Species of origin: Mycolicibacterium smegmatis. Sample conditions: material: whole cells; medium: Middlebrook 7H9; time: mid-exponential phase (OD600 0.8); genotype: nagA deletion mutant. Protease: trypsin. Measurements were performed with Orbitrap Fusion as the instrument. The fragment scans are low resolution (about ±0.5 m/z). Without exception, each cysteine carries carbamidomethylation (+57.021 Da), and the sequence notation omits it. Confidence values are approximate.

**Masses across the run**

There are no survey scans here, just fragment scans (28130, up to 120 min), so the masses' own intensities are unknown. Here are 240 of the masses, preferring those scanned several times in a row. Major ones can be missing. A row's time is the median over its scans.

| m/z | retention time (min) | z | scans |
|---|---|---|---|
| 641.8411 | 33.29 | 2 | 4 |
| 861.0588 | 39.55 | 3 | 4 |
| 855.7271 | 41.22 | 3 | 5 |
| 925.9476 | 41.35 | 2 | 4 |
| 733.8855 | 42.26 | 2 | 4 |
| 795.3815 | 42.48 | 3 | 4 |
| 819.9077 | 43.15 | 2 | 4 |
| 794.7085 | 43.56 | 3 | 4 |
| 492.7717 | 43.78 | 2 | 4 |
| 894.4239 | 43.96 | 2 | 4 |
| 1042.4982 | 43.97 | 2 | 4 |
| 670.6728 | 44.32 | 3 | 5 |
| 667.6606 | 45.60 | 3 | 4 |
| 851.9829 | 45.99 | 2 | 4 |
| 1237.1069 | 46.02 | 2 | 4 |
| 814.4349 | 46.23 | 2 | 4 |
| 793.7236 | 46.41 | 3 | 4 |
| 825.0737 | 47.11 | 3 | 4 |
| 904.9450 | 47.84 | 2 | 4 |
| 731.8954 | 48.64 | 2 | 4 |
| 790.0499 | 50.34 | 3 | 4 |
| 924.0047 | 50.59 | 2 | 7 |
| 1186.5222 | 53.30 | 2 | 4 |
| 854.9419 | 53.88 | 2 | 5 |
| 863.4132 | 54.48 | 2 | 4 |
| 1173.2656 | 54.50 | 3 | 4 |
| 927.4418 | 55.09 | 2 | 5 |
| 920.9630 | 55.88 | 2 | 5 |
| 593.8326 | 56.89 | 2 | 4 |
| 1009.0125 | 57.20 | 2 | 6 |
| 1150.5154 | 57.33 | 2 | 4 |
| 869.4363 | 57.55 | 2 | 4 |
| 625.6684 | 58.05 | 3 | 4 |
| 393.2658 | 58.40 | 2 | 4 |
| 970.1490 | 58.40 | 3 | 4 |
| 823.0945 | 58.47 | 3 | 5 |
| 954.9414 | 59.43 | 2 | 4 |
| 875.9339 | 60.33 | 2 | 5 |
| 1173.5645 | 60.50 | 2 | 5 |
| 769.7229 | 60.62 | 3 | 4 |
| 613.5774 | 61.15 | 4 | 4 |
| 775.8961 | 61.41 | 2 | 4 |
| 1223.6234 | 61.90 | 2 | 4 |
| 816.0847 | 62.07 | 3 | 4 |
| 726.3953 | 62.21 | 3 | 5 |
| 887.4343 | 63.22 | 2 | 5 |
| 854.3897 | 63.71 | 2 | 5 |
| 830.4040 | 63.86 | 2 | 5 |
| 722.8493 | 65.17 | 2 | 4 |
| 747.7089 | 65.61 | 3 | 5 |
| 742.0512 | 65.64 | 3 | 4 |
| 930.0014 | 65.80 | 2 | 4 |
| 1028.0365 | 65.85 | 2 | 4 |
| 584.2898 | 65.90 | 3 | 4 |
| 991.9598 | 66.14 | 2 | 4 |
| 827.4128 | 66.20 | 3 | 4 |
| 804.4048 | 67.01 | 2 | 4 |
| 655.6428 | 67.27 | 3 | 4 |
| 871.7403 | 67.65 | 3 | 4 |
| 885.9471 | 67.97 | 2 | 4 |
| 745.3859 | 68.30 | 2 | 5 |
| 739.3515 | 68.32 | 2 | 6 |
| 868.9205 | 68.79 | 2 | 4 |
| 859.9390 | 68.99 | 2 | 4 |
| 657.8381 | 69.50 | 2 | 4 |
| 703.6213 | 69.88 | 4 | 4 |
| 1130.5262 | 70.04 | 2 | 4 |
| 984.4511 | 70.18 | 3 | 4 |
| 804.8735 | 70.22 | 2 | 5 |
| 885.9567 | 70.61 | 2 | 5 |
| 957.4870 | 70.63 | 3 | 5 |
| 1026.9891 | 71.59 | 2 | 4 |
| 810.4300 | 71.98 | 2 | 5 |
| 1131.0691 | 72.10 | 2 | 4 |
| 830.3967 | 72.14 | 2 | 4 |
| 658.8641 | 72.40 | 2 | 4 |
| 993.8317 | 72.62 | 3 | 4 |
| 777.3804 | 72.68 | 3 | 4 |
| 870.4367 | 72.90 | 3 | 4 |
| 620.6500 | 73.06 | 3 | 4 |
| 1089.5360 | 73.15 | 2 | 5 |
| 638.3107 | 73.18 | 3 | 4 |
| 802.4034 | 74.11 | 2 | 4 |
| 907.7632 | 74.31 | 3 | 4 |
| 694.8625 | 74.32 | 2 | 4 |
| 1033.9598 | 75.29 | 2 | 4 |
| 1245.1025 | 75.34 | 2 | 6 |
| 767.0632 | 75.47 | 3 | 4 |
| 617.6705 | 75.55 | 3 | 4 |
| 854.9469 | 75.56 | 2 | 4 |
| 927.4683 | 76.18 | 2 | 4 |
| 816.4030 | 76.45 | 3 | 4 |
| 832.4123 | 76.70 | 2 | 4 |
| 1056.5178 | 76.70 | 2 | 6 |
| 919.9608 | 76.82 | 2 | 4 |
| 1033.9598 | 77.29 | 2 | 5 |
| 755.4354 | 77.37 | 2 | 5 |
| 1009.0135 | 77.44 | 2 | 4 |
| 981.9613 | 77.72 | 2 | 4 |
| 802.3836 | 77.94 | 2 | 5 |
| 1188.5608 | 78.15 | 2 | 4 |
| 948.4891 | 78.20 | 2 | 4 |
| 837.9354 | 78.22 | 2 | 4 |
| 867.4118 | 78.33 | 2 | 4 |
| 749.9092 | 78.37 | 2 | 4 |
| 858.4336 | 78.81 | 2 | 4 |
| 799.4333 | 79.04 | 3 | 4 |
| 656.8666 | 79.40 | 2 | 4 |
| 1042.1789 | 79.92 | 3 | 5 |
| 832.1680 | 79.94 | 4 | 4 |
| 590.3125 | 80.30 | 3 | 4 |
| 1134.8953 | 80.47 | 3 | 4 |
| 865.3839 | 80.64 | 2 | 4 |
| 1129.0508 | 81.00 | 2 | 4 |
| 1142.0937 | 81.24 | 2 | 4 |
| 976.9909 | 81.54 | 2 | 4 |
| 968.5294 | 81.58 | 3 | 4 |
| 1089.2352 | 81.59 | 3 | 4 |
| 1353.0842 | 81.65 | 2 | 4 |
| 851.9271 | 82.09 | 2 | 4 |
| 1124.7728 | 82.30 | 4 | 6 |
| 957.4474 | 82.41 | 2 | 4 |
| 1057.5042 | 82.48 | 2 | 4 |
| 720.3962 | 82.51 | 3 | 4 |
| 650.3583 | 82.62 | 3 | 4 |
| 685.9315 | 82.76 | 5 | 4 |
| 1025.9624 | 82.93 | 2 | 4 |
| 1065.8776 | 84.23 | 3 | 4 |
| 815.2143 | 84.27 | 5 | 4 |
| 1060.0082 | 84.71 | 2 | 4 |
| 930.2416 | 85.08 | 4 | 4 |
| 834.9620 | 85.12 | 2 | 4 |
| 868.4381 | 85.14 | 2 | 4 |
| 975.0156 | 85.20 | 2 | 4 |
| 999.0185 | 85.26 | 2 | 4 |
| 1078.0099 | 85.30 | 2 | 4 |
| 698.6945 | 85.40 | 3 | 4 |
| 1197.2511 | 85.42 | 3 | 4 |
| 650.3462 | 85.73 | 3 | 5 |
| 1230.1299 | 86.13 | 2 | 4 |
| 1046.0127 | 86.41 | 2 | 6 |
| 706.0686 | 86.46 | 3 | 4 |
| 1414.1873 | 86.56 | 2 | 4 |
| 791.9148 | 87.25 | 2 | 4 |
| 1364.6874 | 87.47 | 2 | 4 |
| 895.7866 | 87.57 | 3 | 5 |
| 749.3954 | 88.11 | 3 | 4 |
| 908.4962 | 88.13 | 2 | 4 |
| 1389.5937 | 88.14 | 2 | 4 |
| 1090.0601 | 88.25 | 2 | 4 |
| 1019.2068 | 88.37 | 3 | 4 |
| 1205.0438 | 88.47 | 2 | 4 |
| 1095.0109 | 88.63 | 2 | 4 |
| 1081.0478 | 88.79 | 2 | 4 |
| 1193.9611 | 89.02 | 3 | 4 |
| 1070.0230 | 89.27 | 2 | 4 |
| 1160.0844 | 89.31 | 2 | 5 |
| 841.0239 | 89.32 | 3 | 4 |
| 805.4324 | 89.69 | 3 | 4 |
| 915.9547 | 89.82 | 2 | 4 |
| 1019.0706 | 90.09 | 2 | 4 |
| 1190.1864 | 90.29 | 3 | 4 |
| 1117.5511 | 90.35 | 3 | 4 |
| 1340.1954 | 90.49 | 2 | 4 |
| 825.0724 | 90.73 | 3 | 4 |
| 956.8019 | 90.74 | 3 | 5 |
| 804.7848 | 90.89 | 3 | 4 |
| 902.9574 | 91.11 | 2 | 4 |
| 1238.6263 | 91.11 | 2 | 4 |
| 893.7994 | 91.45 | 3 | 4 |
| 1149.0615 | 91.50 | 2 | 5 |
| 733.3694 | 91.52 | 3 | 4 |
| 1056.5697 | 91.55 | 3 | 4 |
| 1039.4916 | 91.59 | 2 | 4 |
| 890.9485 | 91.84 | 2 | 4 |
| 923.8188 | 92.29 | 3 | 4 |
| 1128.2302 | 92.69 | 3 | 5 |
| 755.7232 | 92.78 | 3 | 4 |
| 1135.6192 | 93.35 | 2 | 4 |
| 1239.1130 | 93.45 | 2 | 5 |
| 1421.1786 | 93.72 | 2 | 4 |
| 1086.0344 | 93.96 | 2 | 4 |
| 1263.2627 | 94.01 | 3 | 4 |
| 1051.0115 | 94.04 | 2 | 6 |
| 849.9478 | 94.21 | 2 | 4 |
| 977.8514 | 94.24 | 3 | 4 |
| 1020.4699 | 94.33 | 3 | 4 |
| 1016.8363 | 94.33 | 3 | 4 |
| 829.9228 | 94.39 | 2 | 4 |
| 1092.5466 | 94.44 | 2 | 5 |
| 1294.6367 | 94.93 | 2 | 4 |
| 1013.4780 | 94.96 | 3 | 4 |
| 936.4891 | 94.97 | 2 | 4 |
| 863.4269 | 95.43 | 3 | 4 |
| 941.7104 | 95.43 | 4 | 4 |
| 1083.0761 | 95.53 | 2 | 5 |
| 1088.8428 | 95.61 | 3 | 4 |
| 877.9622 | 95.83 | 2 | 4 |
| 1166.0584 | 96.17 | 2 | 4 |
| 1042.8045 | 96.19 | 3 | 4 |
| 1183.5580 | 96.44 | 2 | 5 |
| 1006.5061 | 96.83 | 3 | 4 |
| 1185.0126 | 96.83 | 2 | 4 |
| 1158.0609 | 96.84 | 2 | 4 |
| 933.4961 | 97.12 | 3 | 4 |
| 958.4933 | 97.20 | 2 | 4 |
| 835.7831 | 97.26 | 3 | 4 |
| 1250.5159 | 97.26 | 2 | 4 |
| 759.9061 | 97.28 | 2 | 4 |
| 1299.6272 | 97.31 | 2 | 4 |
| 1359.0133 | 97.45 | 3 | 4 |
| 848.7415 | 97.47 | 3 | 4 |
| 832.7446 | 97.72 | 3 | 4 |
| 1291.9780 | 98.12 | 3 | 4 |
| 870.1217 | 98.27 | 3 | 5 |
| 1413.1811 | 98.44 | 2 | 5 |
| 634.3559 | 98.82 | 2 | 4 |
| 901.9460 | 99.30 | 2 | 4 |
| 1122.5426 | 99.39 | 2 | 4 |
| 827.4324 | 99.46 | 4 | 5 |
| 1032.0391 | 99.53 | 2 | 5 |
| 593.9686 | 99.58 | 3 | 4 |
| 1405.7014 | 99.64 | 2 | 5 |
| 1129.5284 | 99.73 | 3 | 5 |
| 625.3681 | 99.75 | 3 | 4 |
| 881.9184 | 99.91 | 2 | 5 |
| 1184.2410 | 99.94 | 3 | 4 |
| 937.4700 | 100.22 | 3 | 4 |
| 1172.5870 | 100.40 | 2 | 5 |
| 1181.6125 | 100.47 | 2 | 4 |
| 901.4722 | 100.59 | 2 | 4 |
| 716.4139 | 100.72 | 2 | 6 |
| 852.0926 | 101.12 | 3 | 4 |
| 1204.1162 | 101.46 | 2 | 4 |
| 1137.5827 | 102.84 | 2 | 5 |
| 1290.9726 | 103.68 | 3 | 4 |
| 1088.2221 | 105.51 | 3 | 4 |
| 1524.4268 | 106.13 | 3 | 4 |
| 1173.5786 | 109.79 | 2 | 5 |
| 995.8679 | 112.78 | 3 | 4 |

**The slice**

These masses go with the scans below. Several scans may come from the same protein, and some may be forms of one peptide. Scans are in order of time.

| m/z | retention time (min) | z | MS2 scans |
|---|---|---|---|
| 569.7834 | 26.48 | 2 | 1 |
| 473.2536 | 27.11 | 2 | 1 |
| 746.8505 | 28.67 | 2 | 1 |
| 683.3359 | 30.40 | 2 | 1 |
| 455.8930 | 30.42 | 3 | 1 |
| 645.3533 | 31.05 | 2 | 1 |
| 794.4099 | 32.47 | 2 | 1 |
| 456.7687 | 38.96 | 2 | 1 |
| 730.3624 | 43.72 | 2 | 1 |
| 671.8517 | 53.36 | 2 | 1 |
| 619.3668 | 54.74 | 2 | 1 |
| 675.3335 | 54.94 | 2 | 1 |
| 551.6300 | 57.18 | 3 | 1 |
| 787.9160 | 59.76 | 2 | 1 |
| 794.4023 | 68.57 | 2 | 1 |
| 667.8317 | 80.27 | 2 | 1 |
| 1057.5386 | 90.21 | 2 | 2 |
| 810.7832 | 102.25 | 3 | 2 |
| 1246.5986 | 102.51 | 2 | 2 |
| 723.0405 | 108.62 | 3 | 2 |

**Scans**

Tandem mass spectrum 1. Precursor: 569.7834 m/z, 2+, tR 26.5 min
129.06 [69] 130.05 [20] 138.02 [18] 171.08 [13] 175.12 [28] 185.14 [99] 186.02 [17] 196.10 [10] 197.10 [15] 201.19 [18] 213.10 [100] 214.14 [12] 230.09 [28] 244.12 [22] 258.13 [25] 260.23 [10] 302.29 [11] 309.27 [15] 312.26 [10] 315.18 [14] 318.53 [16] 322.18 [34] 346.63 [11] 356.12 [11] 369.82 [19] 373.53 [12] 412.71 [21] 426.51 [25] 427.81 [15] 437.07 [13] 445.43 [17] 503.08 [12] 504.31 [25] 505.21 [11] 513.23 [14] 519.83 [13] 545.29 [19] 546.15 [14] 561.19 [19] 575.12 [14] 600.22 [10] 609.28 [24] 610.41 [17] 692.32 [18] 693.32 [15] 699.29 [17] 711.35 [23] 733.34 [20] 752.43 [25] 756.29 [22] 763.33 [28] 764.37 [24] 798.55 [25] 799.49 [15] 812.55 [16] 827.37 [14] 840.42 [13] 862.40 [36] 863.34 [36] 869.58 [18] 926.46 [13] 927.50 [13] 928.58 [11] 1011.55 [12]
Fragment matches: y1 175.12, y2 322.18, y3 437.07, y5 609.28, y6 756.29, y7 827.37, y8 926.46, b2 213.10, b3 312.26, a2 185.14
First choice: VLVAM[+15.9949]TADM[+15.9949]R
Chance of being right: 99%
From: Non-ribosomal peptide synthetase (mps1, Q3L892)

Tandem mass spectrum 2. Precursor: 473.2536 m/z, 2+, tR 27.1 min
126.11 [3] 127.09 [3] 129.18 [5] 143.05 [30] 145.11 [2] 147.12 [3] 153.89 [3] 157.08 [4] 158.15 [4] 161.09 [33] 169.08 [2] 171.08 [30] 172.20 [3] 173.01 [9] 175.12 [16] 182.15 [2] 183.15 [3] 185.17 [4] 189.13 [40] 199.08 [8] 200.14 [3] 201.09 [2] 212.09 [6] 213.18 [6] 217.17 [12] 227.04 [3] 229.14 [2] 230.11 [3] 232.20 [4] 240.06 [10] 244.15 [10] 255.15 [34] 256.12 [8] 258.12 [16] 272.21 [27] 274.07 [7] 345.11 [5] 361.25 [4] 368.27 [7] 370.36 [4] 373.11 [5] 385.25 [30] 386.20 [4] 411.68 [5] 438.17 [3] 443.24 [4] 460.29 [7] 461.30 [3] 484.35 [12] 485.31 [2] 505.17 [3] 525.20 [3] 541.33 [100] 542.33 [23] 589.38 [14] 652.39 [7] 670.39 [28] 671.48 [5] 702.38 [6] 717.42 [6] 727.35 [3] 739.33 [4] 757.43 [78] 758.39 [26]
Fragment matches: y1 175.12, y2 272.21, y3 385.25, y4 484.35, y5 541.33, y6 670.39, y7 757.43, b2 189.13, y1-H2O 157.08, y2-NH3 255.15, y3-NH3 368.27, y6-H2O 652.39, y7-H2O 739.33, b2-H2O 171.08, b3-H2O 258.12, a2 161.09, y3 M+1 386.20, y4 M+1 485.31, y5 M+1 542.33, y6 M+1 671.48, y7 M+1 758.39
First choice: STSEGVLPR
Chance of being right: 99%
From: Phosphoribosylformylglycinamidine synthase subunit PurL (purL, I7GEW9)

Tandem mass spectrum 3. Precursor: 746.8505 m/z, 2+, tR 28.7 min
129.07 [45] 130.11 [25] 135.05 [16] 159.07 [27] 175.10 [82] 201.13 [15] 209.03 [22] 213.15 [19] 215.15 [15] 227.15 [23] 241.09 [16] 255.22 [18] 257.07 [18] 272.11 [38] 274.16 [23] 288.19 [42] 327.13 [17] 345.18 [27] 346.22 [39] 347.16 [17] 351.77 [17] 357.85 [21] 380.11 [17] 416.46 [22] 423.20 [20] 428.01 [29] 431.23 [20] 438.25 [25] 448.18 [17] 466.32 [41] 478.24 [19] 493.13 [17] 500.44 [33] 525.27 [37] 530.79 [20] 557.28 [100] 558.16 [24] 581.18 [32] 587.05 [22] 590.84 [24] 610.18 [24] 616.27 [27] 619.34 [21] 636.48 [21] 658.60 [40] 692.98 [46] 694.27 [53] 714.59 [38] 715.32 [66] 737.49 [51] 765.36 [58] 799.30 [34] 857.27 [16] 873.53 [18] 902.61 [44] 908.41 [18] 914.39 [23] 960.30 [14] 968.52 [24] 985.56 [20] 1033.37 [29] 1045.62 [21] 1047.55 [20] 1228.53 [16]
Fragment matches: y1 175.10, y2 272.11, y5 557.28, y6 694.27, y7 765.36, y8 902.61, y9++ 525.27, b2 201.13, b7 799.30, b9 1033.37, a8 908.41, prec-H2O++ 737.49, immonium W 159.07, y5 M+1 558.16
First choice: LSGWM[+15.9949]HAHPGMPR
Chance of being right: 99%
From: Non-ribosomal peptide synthetase (mps1, Q3L892)

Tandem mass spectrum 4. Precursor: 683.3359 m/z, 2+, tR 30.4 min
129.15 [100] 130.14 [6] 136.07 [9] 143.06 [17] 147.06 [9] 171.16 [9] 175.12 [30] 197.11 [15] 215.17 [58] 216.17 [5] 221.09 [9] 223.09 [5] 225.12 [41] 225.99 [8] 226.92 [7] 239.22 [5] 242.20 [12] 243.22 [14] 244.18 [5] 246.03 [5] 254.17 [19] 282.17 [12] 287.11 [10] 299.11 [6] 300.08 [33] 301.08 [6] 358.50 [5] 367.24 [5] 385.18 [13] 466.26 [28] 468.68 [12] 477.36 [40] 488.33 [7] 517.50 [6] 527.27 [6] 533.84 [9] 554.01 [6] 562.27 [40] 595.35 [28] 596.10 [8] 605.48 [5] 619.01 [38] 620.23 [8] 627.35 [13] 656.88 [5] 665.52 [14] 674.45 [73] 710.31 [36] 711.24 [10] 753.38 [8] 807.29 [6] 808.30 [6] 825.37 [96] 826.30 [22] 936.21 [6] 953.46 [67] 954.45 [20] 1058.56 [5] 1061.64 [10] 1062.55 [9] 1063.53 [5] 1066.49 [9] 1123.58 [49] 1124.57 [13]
Fragment matches: y1 175.12, y3 466.26, y4 595.35, y5 710.31, y6 825.37, y7 953.46, y7++ 477.36, y8 1066.49, y8++ 533.84, y9 1123.58, y9++ 562.27, y10++ 619.01, b2 243.22, b3 300.08, b9 1063.53, y6-H2O 807.29, b2-H2O 225.12, b3-H2O 282.17, b7-H2O 753.38, a2 215.17, a4 385.18, prec-H2O++ 674.45, immonium Y 136.07, y5 M+1 711.24, y6 M+1 826.30, y7 M+1 954.45, y9 M+1 1124.57
First choice: ELGLKDDEYQR
Chance of being right: 99%
From: Phosphoribosylformylglycinamidine synthase subunit PurL (purL, I7GEW9)

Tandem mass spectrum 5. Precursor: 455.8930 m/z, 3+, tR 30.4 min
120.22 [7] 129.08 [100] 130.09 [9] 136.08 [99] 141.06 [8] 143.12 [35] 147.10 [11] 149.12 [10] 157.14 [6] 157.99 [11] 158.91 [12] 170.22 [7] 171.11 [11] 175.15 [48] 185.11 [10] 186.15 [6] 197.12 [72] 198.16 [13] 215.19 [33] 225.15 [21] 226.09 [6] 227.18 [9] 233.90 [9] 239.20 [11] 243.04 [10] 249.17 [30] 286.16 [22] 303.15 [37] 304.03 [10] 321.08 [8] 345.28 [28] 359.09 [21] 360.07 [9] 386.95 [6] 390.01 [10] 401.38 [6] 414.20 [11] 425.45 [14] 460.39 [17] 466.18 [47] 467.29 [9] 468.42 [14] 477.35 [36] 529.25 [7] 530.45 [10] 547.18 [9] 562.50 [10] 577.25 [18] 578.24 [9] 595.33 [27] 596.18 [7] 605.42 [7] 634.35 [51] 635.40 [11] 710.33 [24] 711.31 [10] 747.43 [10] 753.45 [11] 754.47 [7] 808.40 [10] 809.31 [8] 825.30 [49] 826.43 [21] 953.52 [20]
Same neutral mass as scan 4, in a different charge state and at about the same time. Recurring here: scan 4's y1, y3, y4, y5, y6, y7, y7++ and y9++.
Fragment matches: y1 175.15, y2 303.15, y3 466.18, y4 595.33, y5 710.33, y6 825.30, y7 953.52, y7++ 477.35, y9++ 562.50, b2 243.04, y1-H2O 157.14, y2-NH3 286.16, y4-H2O 577.25, y7-H2O++ 468.42, b2-H2O 225.15, a2 215.19, immonium Y 136.08, y3 M+1 467.29, y4 M+1 596.18, y5 M+1 711.31, y6 M+1 826.43
First choice: ELGLKDDEYQR
Chance of being right: 99%
From: Phosphoribosylformylglycinamidine synthase subunit PurL (purL, I7GEW9)

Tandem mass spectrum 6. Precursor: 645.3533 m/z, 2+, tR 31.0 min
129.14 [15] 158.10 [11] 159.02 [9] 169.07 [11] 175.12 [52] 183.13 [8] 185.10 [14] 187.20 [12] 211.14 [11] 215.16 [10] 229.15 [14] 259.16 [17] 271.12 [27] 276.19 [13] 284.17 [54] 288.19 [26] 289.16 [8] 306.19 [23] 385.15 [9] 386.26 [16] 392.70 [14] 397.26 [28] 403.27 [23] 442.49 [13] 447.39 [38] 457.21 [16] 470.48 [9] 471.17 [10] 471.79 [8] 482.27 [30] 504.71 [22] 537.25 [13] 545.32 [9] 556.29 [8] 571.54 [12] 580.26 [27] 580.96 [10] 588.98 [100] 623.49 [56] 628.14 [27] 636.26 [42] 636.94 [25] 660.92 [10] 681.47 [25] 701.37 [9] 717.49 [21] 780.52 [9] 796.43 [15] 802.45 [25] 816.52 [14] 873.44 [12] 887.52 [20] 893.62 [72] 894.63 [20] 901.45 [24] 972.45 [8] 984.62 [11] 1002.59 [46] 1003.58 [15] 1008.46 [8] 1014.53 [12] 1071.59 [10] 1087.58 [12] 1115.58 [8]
Fragment matches: y1 175.12, y2 276.19, y6 717.49, y7 816.52, y8 887.52, y9 1002.59, b2 288.19, b3 403.27, b6 701.37, b7 802.45, b8 901.45, b9 1014.53, b10 1115.58, y1-NH3 158.10, y2-NH3 259.16, y9-H2O 984.62, b2-NH3 271.12, b3-H2O 385.15, b3-NH3 386.26, b4-NH3 457.21, b5-NH3 556.29, a5 545.32, a10 1087.58, prec-H2O++ 636.26, y9 M+1 1003.58
First choice: MRDAVQTVITR
Chance of being right: 99%
From: Non-ribosomal peptide synthetase (mps1, Q3L892)

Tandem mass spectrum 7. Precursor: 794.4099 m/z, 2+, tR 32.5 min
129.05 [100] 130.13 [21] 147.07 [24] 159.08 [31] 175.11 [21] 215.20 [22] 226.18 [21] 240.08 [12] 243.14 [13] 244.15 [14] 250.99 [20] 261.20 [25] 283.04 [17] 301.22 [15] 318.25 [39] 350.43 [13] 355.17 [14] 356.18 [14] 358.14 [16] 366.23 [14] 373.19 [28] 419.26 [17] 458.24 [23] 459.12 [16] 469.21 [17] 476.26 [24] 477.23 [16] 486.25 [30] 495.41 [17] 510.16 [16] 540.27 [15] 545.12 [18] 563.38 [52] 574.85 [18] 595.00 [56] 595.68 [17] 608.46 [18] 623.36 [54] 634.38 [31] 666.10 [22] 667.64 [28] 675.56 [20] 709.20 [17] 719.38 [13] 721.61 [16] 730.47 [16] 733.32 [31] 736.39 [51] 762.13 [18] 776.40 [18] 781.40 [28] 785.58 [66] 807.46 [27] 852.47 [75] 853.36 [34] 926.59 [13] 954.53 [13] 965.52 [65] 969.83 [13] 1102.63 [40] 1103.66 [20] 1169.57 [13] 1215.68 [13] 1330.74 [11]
Fragment matches: y1 147.07, y2 261.20, y3 318.25, y4 419.26, y5 476.26, y6 563.38, y7 634.38, y8 781.40, y9 852.47, y10 965.52, y11 1102.63, y12 1215.68, y12++ 608.46, y13 1330.74, y13++ 666.10, y14++ 730.47, b3 373.19, b4 486.25, b5 623.36, b6 736.39, b7 807.46, b8 954.53, b11 1169.57, y1-H2O 129.05, y2-H2O 243.14, y2-NH3 244.15, y3-NH3 301.22, b2-H2O 240.08, b3-H2O 355.17, b4-NH3 469.21, b6-NH3 719.38, a4 or y5-H2O 458.24, b14++ or y14-H2O++ 721.61, prec-H2O++ 785.58, y9 M+1 853.36, y11 M+1 1103.66
First choice: KEDLHLAFASGTGNK
Chance of being right: 99%
From: Phosphoribosylformylglycinamidine synthase subunit PurL (purL, I7GEW9)

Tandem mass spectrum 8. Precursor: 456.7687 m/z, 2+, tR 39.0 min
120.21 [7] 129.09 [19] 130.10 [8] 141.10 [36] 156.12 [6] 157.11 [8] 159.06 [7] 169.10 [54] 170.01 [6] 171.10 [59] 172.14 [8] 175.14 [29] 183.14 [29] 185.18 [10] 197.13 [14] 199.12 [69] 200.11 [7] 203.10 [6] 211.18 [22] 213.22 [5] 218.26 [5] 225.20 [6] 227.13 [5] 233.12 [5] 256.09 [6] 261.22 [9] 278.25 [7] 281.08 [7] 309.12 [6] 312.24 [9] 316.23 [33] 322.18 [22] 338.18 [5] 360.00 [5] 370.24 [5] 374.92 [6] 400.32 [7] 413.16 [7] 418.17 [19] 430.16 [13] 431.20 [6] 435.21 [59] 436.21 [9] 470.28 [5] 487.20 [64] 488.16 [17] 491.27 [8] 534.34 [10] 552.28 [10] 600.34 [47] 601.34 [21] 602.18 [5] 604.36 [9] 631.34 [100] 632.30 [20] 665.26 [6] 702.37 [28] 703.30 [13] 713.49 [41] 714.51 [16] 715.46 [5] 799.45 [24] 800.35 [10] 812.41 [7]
Fragment matches: y1 175.14, y2 338.18, y3 435.21, y4 534.34, y5 631.34, y5++ 316.23, y6 702.37, y7 799.45, y7++ 400.32, b2 211.18, y1-H2O 157.11, y3-NH3 418.17, a2 183.14, y3 M+1 436.21, y5 M+1 632.30, y6 M+1 703.30, y7 M+1 800.35
First choice: LPAPVPYR
Chance of being right: 99%
From: Non-ribosomal peptide synthetase (mps1, Q3L892)

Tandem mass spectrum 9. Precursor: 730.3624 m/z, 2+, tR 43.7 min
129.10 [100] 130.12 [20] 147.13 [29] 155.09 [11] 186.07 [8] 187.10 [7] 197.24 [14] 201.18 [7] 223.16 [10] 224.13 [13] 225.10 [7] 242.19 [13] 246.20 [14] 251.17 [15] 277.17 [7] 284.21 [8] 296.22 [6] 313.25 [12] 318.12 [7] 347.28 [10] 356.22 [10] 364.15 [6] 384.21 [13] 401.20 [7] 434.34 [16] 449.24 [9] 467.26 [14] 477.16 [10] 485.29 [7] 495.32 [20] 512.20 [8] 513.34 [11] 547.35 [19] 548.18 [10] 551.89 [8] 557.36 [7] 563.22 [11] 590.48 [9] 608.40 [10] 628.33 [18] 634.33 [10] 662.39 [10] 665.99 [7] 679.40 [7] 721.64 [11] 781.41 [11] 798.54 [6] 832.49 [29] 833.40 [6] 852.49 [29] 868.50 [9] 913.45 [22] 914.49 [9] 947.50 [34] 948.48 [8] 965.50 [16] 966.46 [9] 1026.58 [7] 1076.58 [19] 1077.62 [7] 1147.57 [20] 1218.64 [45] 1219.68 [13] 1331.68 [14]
Against scan 7, the neutral mass is about 128.10 Da lighter. The peaks in common include that scan's y1, y3, y6, y7, y8, y9, y10 and y13++. Shifted by that mass: scan 7's b5 to 495.32 (b4 here), b6 to 608.40 (b5 here), b7 to 679.40 (b6 here).
Fragment matches: y1 147.13, y3 318.12, y6 563.22, y7 634.33, y8 781.41, y9 852.49, y10 965.50, y11++ 551.89, y13++ 665.99, b4 495.32, b5 608.40, b6 679.40, y1-H2O 129.10, y4-H2O 401.20, y10-H2O 947.50, b4-H2O 477.16, b5-H2O 590.48, a4 467.26, a7 798.54, prec-H2O++ 721.64, y10-H2O M+1 948.48
First choice: EDLHLAFASGTGNK
Chance of being right: 99%
From: Phosphoribosylformylglycinamidine synthase subunit PurL (purL, I7GEW9)

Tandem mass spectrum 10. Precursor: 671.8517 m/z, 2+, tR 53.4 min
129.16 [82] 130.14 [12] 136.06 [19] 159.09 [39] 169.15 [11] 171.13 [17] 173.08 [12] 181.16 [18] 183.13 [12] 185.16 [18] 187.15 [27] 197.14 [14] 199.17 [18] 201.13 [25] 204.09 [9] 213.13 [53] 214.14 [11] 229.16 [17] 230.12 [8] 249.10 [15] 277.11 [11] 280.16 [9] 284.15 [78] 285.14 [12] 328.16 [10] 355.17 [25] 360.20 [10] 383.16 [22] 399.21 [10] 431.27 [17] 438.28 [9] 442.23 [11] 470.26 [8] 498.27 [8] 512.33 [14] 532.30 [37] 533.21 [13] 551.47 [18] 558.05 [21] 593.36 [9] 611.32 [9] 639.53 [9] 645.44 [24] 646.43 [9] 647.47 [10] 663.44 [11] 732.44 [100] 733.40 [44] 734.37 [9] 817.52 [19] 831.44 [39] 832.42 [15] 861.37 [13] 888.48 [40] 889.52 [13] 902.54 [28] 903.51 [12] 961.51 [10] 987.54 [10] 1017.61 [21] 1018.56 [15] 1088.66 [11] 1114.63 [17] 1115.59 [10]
Fragment matches: y4 360.20, y5 431.27, y6 532.30, y7 645.44, y8 732.44, y9 831.44, y10 902.54, y11 1017.61, y12 1114.63, y12++ 558.05, b2 229.16, b5 512.33, b6 611.32, b6-H2O 593.36, a2 201.13, y6 M+1 533.21, y7 M+1 646.43, y8 M+1 733.40, y9 M+1 832.42, y10 M+1 903.51, y11 M+1 1018.56, y12 M+1 1115.59
First choice: LDPDAVSLTAAGGR
Chance of being right: 99%
From: Non-ribosomal peptide synthetase (mps1, Q3L892)

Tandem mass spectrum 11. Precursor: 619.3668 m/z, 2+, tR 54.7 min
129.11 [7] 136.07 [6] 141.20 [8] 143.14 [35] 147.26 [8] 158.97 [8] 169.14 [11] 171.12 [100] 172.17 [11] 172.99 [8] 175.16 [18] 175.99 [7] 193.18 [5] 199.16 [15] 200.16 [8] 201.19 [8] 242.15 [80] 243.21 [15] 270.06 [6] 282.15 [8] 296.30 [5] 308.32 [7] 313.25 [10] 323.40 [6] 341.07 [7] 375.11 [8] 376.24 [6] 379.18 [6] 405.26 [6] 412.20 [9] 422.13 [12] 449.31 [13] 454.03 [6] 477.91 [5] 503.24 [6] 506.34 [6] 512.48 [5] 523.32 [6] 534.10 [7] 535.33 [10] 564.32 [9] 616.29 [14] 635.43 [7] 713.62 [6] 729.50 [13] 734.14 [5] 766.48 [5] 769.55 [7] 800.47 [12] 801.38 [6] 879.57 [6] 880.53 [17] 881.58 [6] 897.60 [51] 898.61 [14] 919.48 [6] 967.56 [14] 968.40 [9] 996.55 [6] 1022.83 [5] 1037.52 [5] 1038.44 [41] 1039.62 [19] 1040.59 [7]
Fragment matches: y1 147.26, y3 375.11, y4 503.24, y5 616.29, y6 729.50, y7 800.47, y8 897.60, y8++ 449.31, y9 996.55, b2 171.12, b3 242.15, b4 341.07, y1-H2O 129.11, y8-NH3 880.53, b4-H2O 323.40, a2 143.14, a4 313.25, y7 M+1 801.38, y8-NH3 M+1 881.58, y8 M+1 898.61
First choice: AVAVPAILQNNK
Chance of being right: 99%
From: Uncharacterized protein (MSMEG_4476, A0R0R1)

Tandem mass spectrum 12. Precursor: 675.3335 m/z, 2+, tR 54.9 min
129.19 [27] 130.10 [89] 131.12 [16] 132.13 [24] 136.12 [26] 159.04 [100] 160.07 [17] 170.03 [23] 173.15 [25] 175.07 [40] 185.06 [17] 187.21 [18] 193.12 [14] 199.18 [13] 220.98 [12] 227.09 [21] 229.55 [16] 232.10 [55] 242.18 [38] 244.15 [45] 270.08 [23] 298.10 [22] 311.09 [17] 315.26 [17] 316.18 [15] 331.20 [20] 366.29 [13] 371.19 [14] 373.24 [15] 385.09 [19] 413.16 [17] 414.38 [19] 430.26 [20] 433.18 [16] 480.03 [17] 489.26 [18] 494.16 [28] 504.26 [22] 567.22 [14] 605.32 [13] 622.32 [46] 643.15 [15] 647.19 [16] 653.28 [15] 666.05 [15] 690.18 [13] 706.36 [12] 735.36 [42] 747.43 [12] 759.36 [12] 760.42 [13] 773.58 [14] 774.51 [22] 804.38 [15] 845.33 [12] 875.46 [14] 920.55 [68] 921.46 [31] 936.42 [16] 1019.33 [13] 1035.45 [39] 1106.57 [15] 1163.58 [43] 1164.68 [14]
Fragment matches: y1 175.07, y2 232.10, y3 331.20, y4 494.16, y5 622.32, y6 735.36, y8 920.55, y9 1035.45, y10 1106.57, y11 1163.58, b2 244.15, b3 315.26, b4 430.26, b9 1019.33, y5-NH3 605.32, immonium Y 136.12, y8 M+1 921.46, y11 M+1 1164.68
First choice: WGADGQLQYVGR
Chance of being right: 99%
From: Non-ribosomal peptide synthetase (mps1, Q3L892)

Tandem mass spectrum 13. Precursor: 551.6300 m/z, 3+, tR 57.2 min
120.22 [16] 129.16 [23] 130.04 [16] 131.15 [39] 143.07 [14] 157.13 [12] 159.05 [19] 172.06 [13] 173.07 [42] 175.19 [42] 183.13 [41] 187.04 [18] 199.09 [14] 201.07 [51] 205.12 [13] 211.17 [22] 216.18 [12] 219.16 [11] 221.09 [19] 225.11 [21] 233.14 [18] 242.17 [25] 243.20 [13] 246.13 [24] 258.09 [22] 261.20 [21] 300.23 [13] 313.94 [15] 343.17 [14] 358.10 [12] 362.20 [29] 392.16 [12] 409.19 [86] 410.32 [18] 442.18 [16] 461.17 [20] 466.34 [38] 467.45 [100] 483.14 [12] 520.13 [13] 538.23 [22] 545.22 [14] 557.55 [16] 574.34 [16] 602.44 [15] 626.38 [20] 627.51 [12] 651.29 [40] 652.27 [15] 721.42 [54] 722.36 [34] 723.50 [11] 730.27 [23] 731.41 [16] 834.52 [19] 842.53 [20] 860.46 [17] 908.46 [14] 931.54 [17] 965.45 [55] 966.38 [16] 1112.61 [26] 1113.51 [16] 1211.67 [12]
Fragment matches: y1 175.19, y3 409.19, y3++ 205.12, y4 538.23, y5 651.29, y6 722.36, y8 908.46, y9 965.45, y9++ 483.14, y10 1112.61, y11 1211.67, b2 242.17, b3 343.17, b4 442.18, b9 931.54, b9++ 466.34, y1-H2O 157.13, y3-NH3 392.16, b2-NH3 225.11, y3 M+1 410.32, y5 M+1 652.27, y6 M+1 723.50, y9 M+1 966.38, y10 M+1 1113.51
First choice: LQTVVFGGEALEPHR
Chance of being right: 99%
From: Non-ribosomal peptide synthetase (mps1, Q3L892)

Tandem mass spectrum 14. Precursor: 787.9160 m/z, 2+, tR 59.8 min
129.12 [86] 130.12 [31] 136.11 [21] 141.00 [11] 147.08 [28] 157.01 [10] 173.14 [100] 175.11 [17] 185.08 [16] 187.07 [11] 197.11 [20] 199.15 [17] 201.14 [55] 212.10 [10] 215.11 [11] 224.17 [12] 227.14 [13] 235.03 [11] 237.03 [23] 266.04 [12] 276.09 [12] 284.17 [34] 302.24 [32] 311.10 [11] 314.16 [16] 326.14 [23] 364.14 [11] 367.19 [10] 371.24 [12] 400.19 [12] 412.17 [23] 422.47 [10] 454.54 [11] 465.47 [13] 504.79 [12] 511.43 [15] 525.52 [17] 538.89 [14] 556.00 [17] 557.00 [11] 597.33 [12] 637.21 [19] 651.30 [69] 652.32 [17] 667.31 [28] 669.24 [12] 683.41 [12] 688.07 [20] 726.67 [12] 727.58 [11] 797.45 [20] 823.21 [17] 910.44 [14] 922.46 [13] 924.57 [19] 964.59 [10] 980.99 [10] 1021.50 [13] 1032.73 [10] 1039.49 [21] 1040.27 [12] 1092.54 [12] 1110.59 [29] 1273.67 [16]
Fragment matches: y1 147.08, y2 276.09, y5 651.30, y7 823.21, y7++ 412.17, y8 922.46, y12++ 667.31, b5 525.52, b9 924.57, b10 1021.50, y1-H2O 129.12, b2-H2O 224.17, a3 311.10, y5 M+1 652.32
First choice: KLPSVQVGDPFMEK
Chance of being right: 99%
From: Phosphoribosylformylglycinamidine synthase subunit PurL (purL, I7GEW9)

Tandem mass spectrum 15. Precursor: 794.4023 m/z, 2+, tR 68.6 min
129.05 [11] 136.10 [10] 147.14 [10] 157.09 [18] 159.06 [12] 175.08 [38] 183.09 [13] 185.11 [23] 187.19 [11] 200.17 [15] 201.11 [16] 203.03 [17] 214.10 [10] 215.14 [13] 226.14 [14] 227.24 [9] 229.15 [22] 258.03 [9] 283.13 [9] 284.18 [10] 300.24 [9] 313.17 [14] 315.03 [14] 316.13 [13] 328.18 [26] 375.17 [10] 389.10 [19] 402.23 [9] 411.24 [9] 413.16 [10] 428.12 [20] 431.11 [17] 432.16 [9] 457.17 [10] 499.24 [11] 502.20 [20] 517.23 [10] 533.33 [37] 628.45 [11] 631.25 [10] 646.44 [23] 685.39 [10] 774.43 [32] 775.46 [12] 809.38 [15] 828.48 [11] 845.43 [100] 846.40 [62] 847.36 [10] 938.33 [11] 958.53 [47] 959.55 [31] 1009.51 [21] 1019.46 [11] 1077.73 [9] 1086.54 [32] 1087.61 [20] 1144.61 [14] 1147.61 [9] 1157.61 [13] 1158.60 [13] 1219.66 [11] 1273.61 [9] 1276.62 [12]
Fragment matches: y3 375.17, y5 533.33, y6 646.44, y7 774.43, y8 845.43, y9 958.53, y10 1086.54, y11 1157.61, b2 203.03, b3 316.13, b4 431.11, b5 502.20, y1-H2O 157.09, b2-H2O 185.11, b4-H2O 413.16, y1 or a2 175.08, y7 M+1 775.46, y8 M+1 846.40, y9 M+1 959.55, y10 M+1 1087.61
First choice: SDIDAQIAQISAAER
Chance of being right: 99%
From: Non-ribosomal peptide synthetase (mps1, Q3L892)

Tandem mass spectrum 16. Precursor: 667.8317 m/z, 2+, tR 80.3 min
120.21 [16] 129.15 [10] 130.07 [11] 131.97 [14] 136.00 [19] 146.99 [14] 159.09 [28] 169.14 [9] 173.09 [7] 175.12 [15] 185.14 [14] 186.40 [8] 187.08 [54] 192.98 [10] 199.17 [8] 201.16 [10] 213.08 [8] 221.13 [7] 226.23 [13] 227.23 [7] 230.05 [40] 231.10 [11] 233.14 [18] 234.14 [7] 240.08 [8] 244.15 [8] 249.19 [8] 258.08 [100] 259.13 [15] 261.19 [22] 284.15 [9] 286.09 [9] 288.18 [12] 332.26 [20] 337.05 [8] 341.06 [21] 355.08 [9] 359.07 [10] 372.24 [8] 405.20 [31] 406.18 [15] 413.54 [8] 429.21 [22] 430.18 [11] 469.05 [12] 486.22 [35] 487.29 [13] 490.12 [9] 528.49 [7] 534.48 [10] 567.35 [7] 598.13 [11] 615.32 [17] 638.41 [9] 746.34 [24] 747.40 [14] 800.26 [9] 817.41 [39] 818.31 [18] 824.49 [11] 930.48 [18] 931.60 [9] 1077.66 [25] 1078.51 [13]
Fragment matches: y1 146.99, y2 261.19, y3 332.26, y4 429.21, y5 486.22, y6 615.32, y7 746.34, y8 817.41, y9 930.48, y10 1077.66, b2 258.08, b3 405.20, y1-H2O 129.15, y1-NH3 130.07, y2-NH3 244.15, b2-H2O 240.08, a2 230.05, immonium F 120.21, immonium W 159.09, y5 M+1 487.29, y7 M+1 747.40, y8 M+1 818.31, y9 M+1 931.60, y10 M+1 1078.51
First choice: AWFLAMEGPANK
Chance of being right: 99%
From: Uncharacterized protein (MSMEG_4476, A0R0R1)

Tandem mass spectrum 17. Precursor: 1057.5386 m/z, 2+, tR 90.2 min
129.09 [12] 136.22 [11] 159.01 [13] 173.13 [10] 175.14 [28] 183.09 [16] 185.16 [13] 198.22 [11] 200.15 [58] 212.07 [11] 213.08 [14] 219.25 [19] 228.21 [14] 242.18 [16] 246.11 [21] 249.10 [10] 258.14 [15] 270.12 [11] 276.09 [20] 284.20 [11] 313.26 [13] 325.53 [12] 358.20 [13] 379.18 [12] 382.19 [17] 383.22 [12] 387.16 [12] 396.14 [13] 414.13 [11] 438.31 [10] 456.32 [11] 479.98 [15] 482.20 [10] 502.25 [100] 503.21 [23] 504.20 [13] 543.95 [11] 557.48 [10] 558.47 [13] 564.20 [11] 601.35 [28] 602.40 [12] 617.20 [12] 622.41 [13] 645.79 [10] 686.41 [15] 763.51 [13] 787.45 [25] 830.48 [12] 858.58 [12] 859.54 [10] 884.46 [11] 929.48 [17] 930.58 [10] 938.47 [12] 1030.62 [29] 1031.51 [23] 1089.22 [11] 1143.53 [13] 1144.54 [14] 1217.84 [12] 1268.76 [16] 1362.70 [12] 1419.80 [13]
Fragment matches: y1 175.14, y2 276.09, y4 502.25, y5 601.35, y6 787.45, y7 858.58, y8 929.48, y9 1030.62, y10 1143.53, b2 200.15, b3 313.26, y2-H2O 258.14, b2-NH3 183.09, immonium W 159.01, y4 M+1 503.21, y5 M+1 602.40, y8 M+1 930.58, y9 M+1 1031.51
First choice: AQLNPATGSMLTAAWVPETR
Chance of being right: 99%
From: Non-ribosomal peptide synthetase (mps1, Q3L892)

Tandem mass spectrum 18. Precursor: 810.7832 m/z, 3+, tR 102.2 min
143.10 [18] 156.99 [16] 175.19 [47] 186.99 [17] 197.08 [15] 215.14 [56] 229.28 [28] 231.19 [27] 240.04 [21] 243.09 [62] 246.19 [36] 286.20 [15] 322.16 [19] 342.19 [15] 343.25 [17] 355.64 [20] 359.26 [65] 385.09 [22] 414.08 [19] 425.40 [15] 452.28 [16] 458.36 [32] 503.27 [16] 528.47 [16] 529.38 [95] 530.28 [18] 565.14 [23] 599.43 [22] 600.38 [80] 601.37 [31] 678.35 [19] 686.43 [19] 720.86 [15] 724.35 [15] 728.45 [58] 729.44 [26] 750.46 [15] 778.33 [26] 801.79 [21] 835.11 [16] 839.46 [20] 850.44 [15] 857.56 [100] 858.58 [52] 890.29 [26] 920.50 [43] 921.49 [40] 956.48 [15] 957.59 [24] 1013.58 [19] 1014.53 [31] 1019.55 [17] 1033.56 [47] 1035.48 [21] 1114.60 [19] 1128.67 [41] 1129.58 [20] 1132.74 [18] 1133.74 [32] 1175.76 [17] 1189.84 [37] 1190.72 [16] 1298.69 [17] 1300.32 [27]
Fragment matches: y1 175.19, y2 246.19, y3 359.26, y4 458.36, y5 529.38, y6 600.38, y7 728.45, y8 857.56, y9 956.48, y10 1013.58, y11 1128.67, y13 1298.69, b2 243.09, b8++ 425.40, b9 920.50, b10 1033.56, b11 1132.74, y3-NH3 342.19, y8-H2O 839.46, b11-H2O 1114.60, a2 215.14, a7 750.46, b7 or b16-H2O++ 778.33, y5 M+1 530.28, y6 M+1 601.37, y7 M+1 729.44, y8 M+1 858.58, y11 M+1 1129.58
First choice: IELGEVHAALVGLDGVEQAAVIAR
Chance of being right: 99%
From: Non-ribosomal peptide synthetase (mps1, Q3L892)

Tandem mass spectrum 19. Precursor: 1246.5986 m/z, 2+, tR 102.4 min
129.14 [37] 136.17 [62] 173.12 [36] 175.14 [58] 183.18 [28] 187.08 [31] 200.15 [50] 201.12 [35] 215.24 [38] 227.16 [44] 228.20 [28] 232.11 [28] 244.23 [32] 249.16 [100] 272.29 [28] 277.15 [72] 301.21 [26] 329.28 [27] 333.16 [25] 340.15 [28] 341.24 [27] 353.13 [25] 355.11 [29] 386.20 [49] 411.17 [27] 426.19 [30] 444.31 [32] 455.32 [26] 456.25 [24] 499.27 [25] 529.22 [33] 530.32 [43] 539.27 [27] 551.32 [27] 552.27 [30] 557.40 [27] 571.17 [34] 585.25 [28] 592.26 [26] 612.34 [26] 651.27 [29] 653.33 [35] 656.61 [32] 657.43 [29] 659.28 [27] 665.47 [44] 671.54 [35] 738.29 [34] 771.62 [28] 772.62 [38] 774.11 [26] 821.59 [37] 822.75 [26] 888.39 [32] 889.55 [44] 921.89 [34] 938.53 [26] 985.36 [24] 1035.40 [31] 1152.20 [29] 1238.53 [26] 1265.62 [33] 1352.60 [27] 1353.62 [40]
Fragment matches: y1 175.14, y2 232.11, y3 329.28, y4 386.20, y6 530.32, y7 659.28, y10 888.39, y11 1035.40, y13 1265.62, y14 1352.60, b3 272.29, b5 444.31, b6 557.40, y5-H2O 455.32, b5-H2O 426.19, b6-H2O 539.27, b8-H2O 653.33, b11-H2O 938.53, a3 244.23
First choice: TGLDGIGGVSVLASETFGGDEGSGPGR
Chance of being right: 99%
From: Phosphoribosylformylglycinamidine synthase subunit PurL (purL, I7GEW9)

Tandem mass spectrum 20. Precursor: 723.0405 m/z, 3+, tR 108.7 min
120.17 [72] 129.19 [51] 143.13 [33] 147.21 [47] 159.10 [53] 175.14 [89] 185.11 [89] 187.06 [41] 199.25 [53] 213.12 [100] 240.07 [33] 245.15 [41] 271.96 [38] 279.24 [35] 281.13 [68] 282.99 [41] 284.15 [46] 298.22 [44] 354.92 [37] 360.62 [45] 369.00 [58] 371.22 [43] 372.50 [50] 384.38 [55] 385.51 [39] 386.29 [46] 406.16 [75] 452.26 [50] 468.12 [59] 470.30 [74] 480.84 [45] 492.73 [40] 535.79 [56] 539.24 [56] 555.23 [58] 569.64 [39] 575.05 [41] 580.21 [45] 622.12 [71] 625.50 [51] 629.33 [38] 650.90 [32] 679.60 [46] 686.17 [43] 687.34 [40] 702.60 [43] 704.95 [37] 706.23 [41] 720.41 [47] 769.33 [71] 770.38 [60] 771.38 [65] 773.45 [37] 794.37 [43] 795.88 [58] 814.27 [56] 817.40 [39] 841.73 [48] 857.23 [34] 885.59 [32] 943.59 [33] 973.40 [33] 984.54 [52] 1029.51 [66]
Fragment matches: y1 175.14, y4 406.16, y6 622.12, y7 769.33, y9 1029.51, b2 213.12, b14++ 773.45, b15++ 817.40, a2 185.11, a3 298.22, immonium F 120.17
First choice: VIIPEGADPFVFLFSESSGR
Chance of being right: 90%
From: Phosphoribosylformylglycinamidine synthase subunit PurL (purL, I7GEW9)

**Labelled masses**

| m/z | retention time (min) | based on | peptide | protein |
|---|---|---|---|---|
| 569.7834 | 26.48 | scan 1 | VLVAM[+15.9949]TADM[+15.9949]R | mps1 |
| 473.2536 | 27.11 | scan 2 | STSEGVLPR | purL |
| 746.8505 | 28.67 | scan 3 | LSGWM[+15.9949]HAHPGMPR | mps1 |
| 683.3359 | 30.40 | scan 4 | ELGLKDDEYQR | purL |
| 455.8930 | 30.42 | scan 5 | ELGLKDDEYQR | purL |
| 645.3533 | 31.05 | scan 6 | MRDAVQTVITR | mps1 |
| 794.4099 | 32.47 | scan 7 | KEDLHLAFASGTGNK | purL |
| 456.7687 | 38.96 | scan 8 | LPAPVPYR | mps1 |
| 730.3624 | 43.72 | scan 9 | EDLHLAFASGTGNK | purL |
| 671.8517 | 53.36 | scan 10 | LDPDAVSLTAAGGR | mps1 |
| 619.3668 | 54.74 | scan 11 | AVAVPAILQNNK | Uncharacterized protein (A0R0R1) |
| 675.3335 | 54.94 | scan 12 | WGADGQLQYVGR | mps1 |
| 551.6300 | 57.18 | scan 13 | LQTVVFGGEALEPHR | mps1 |
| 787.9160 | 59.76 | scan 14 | KLPSVQVGDPFMEK | purL |
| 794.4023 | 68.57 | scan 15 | SDIDAQIAQISAAER | mps1 |
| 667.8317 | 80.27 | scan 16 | AWFLAMEGPANK | Uncharacterized protein (A0R0R1) |
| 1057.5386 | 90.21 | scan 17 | AQLNPATGSMLTAAWVPETR | mps1 |
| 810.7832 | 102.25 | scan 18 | IELGEVHAALVGLDGVEQAAVIAR | mps1 |
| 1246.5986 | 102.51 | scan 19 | TGLDGIGGVSVLASETFGGDEGSGPGR | purL |
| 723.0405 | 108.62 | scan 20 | VIIPEGADPFVFLFSESSGR | purL |

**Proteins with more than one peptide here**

- Scans 1, 3, 6, 8, 10, 12, 13, 15, 17 and 18: 10 peptides of Non-ribosomal peptide synthetase (mps1, Q3L892). These scans cover residues 2215-2242, 2343-2354, 2366-2389, 2639-2658, 2915-2928, 3061-3071, 3107-3121, 3177-3184 and 3419-3428 of its 3431 residues.
- Scans 2, 4, 5, 7, 9, 14, 19 and 20: 7 peptides of Phosphoribosylformylglycinamidine synthase subunit PurL (purL, I7GEW9). These scans cover residues 27-37, 208-222, 230-256, 258-271, 683-702 and 754-762 of its 765 residues.
- Scans 11 and 16: 2 peptides of Uncharacterized protein (MSMEG_4476, A0R0R1). These scans cover residues 2-13 and 41-52 of its 106 residues.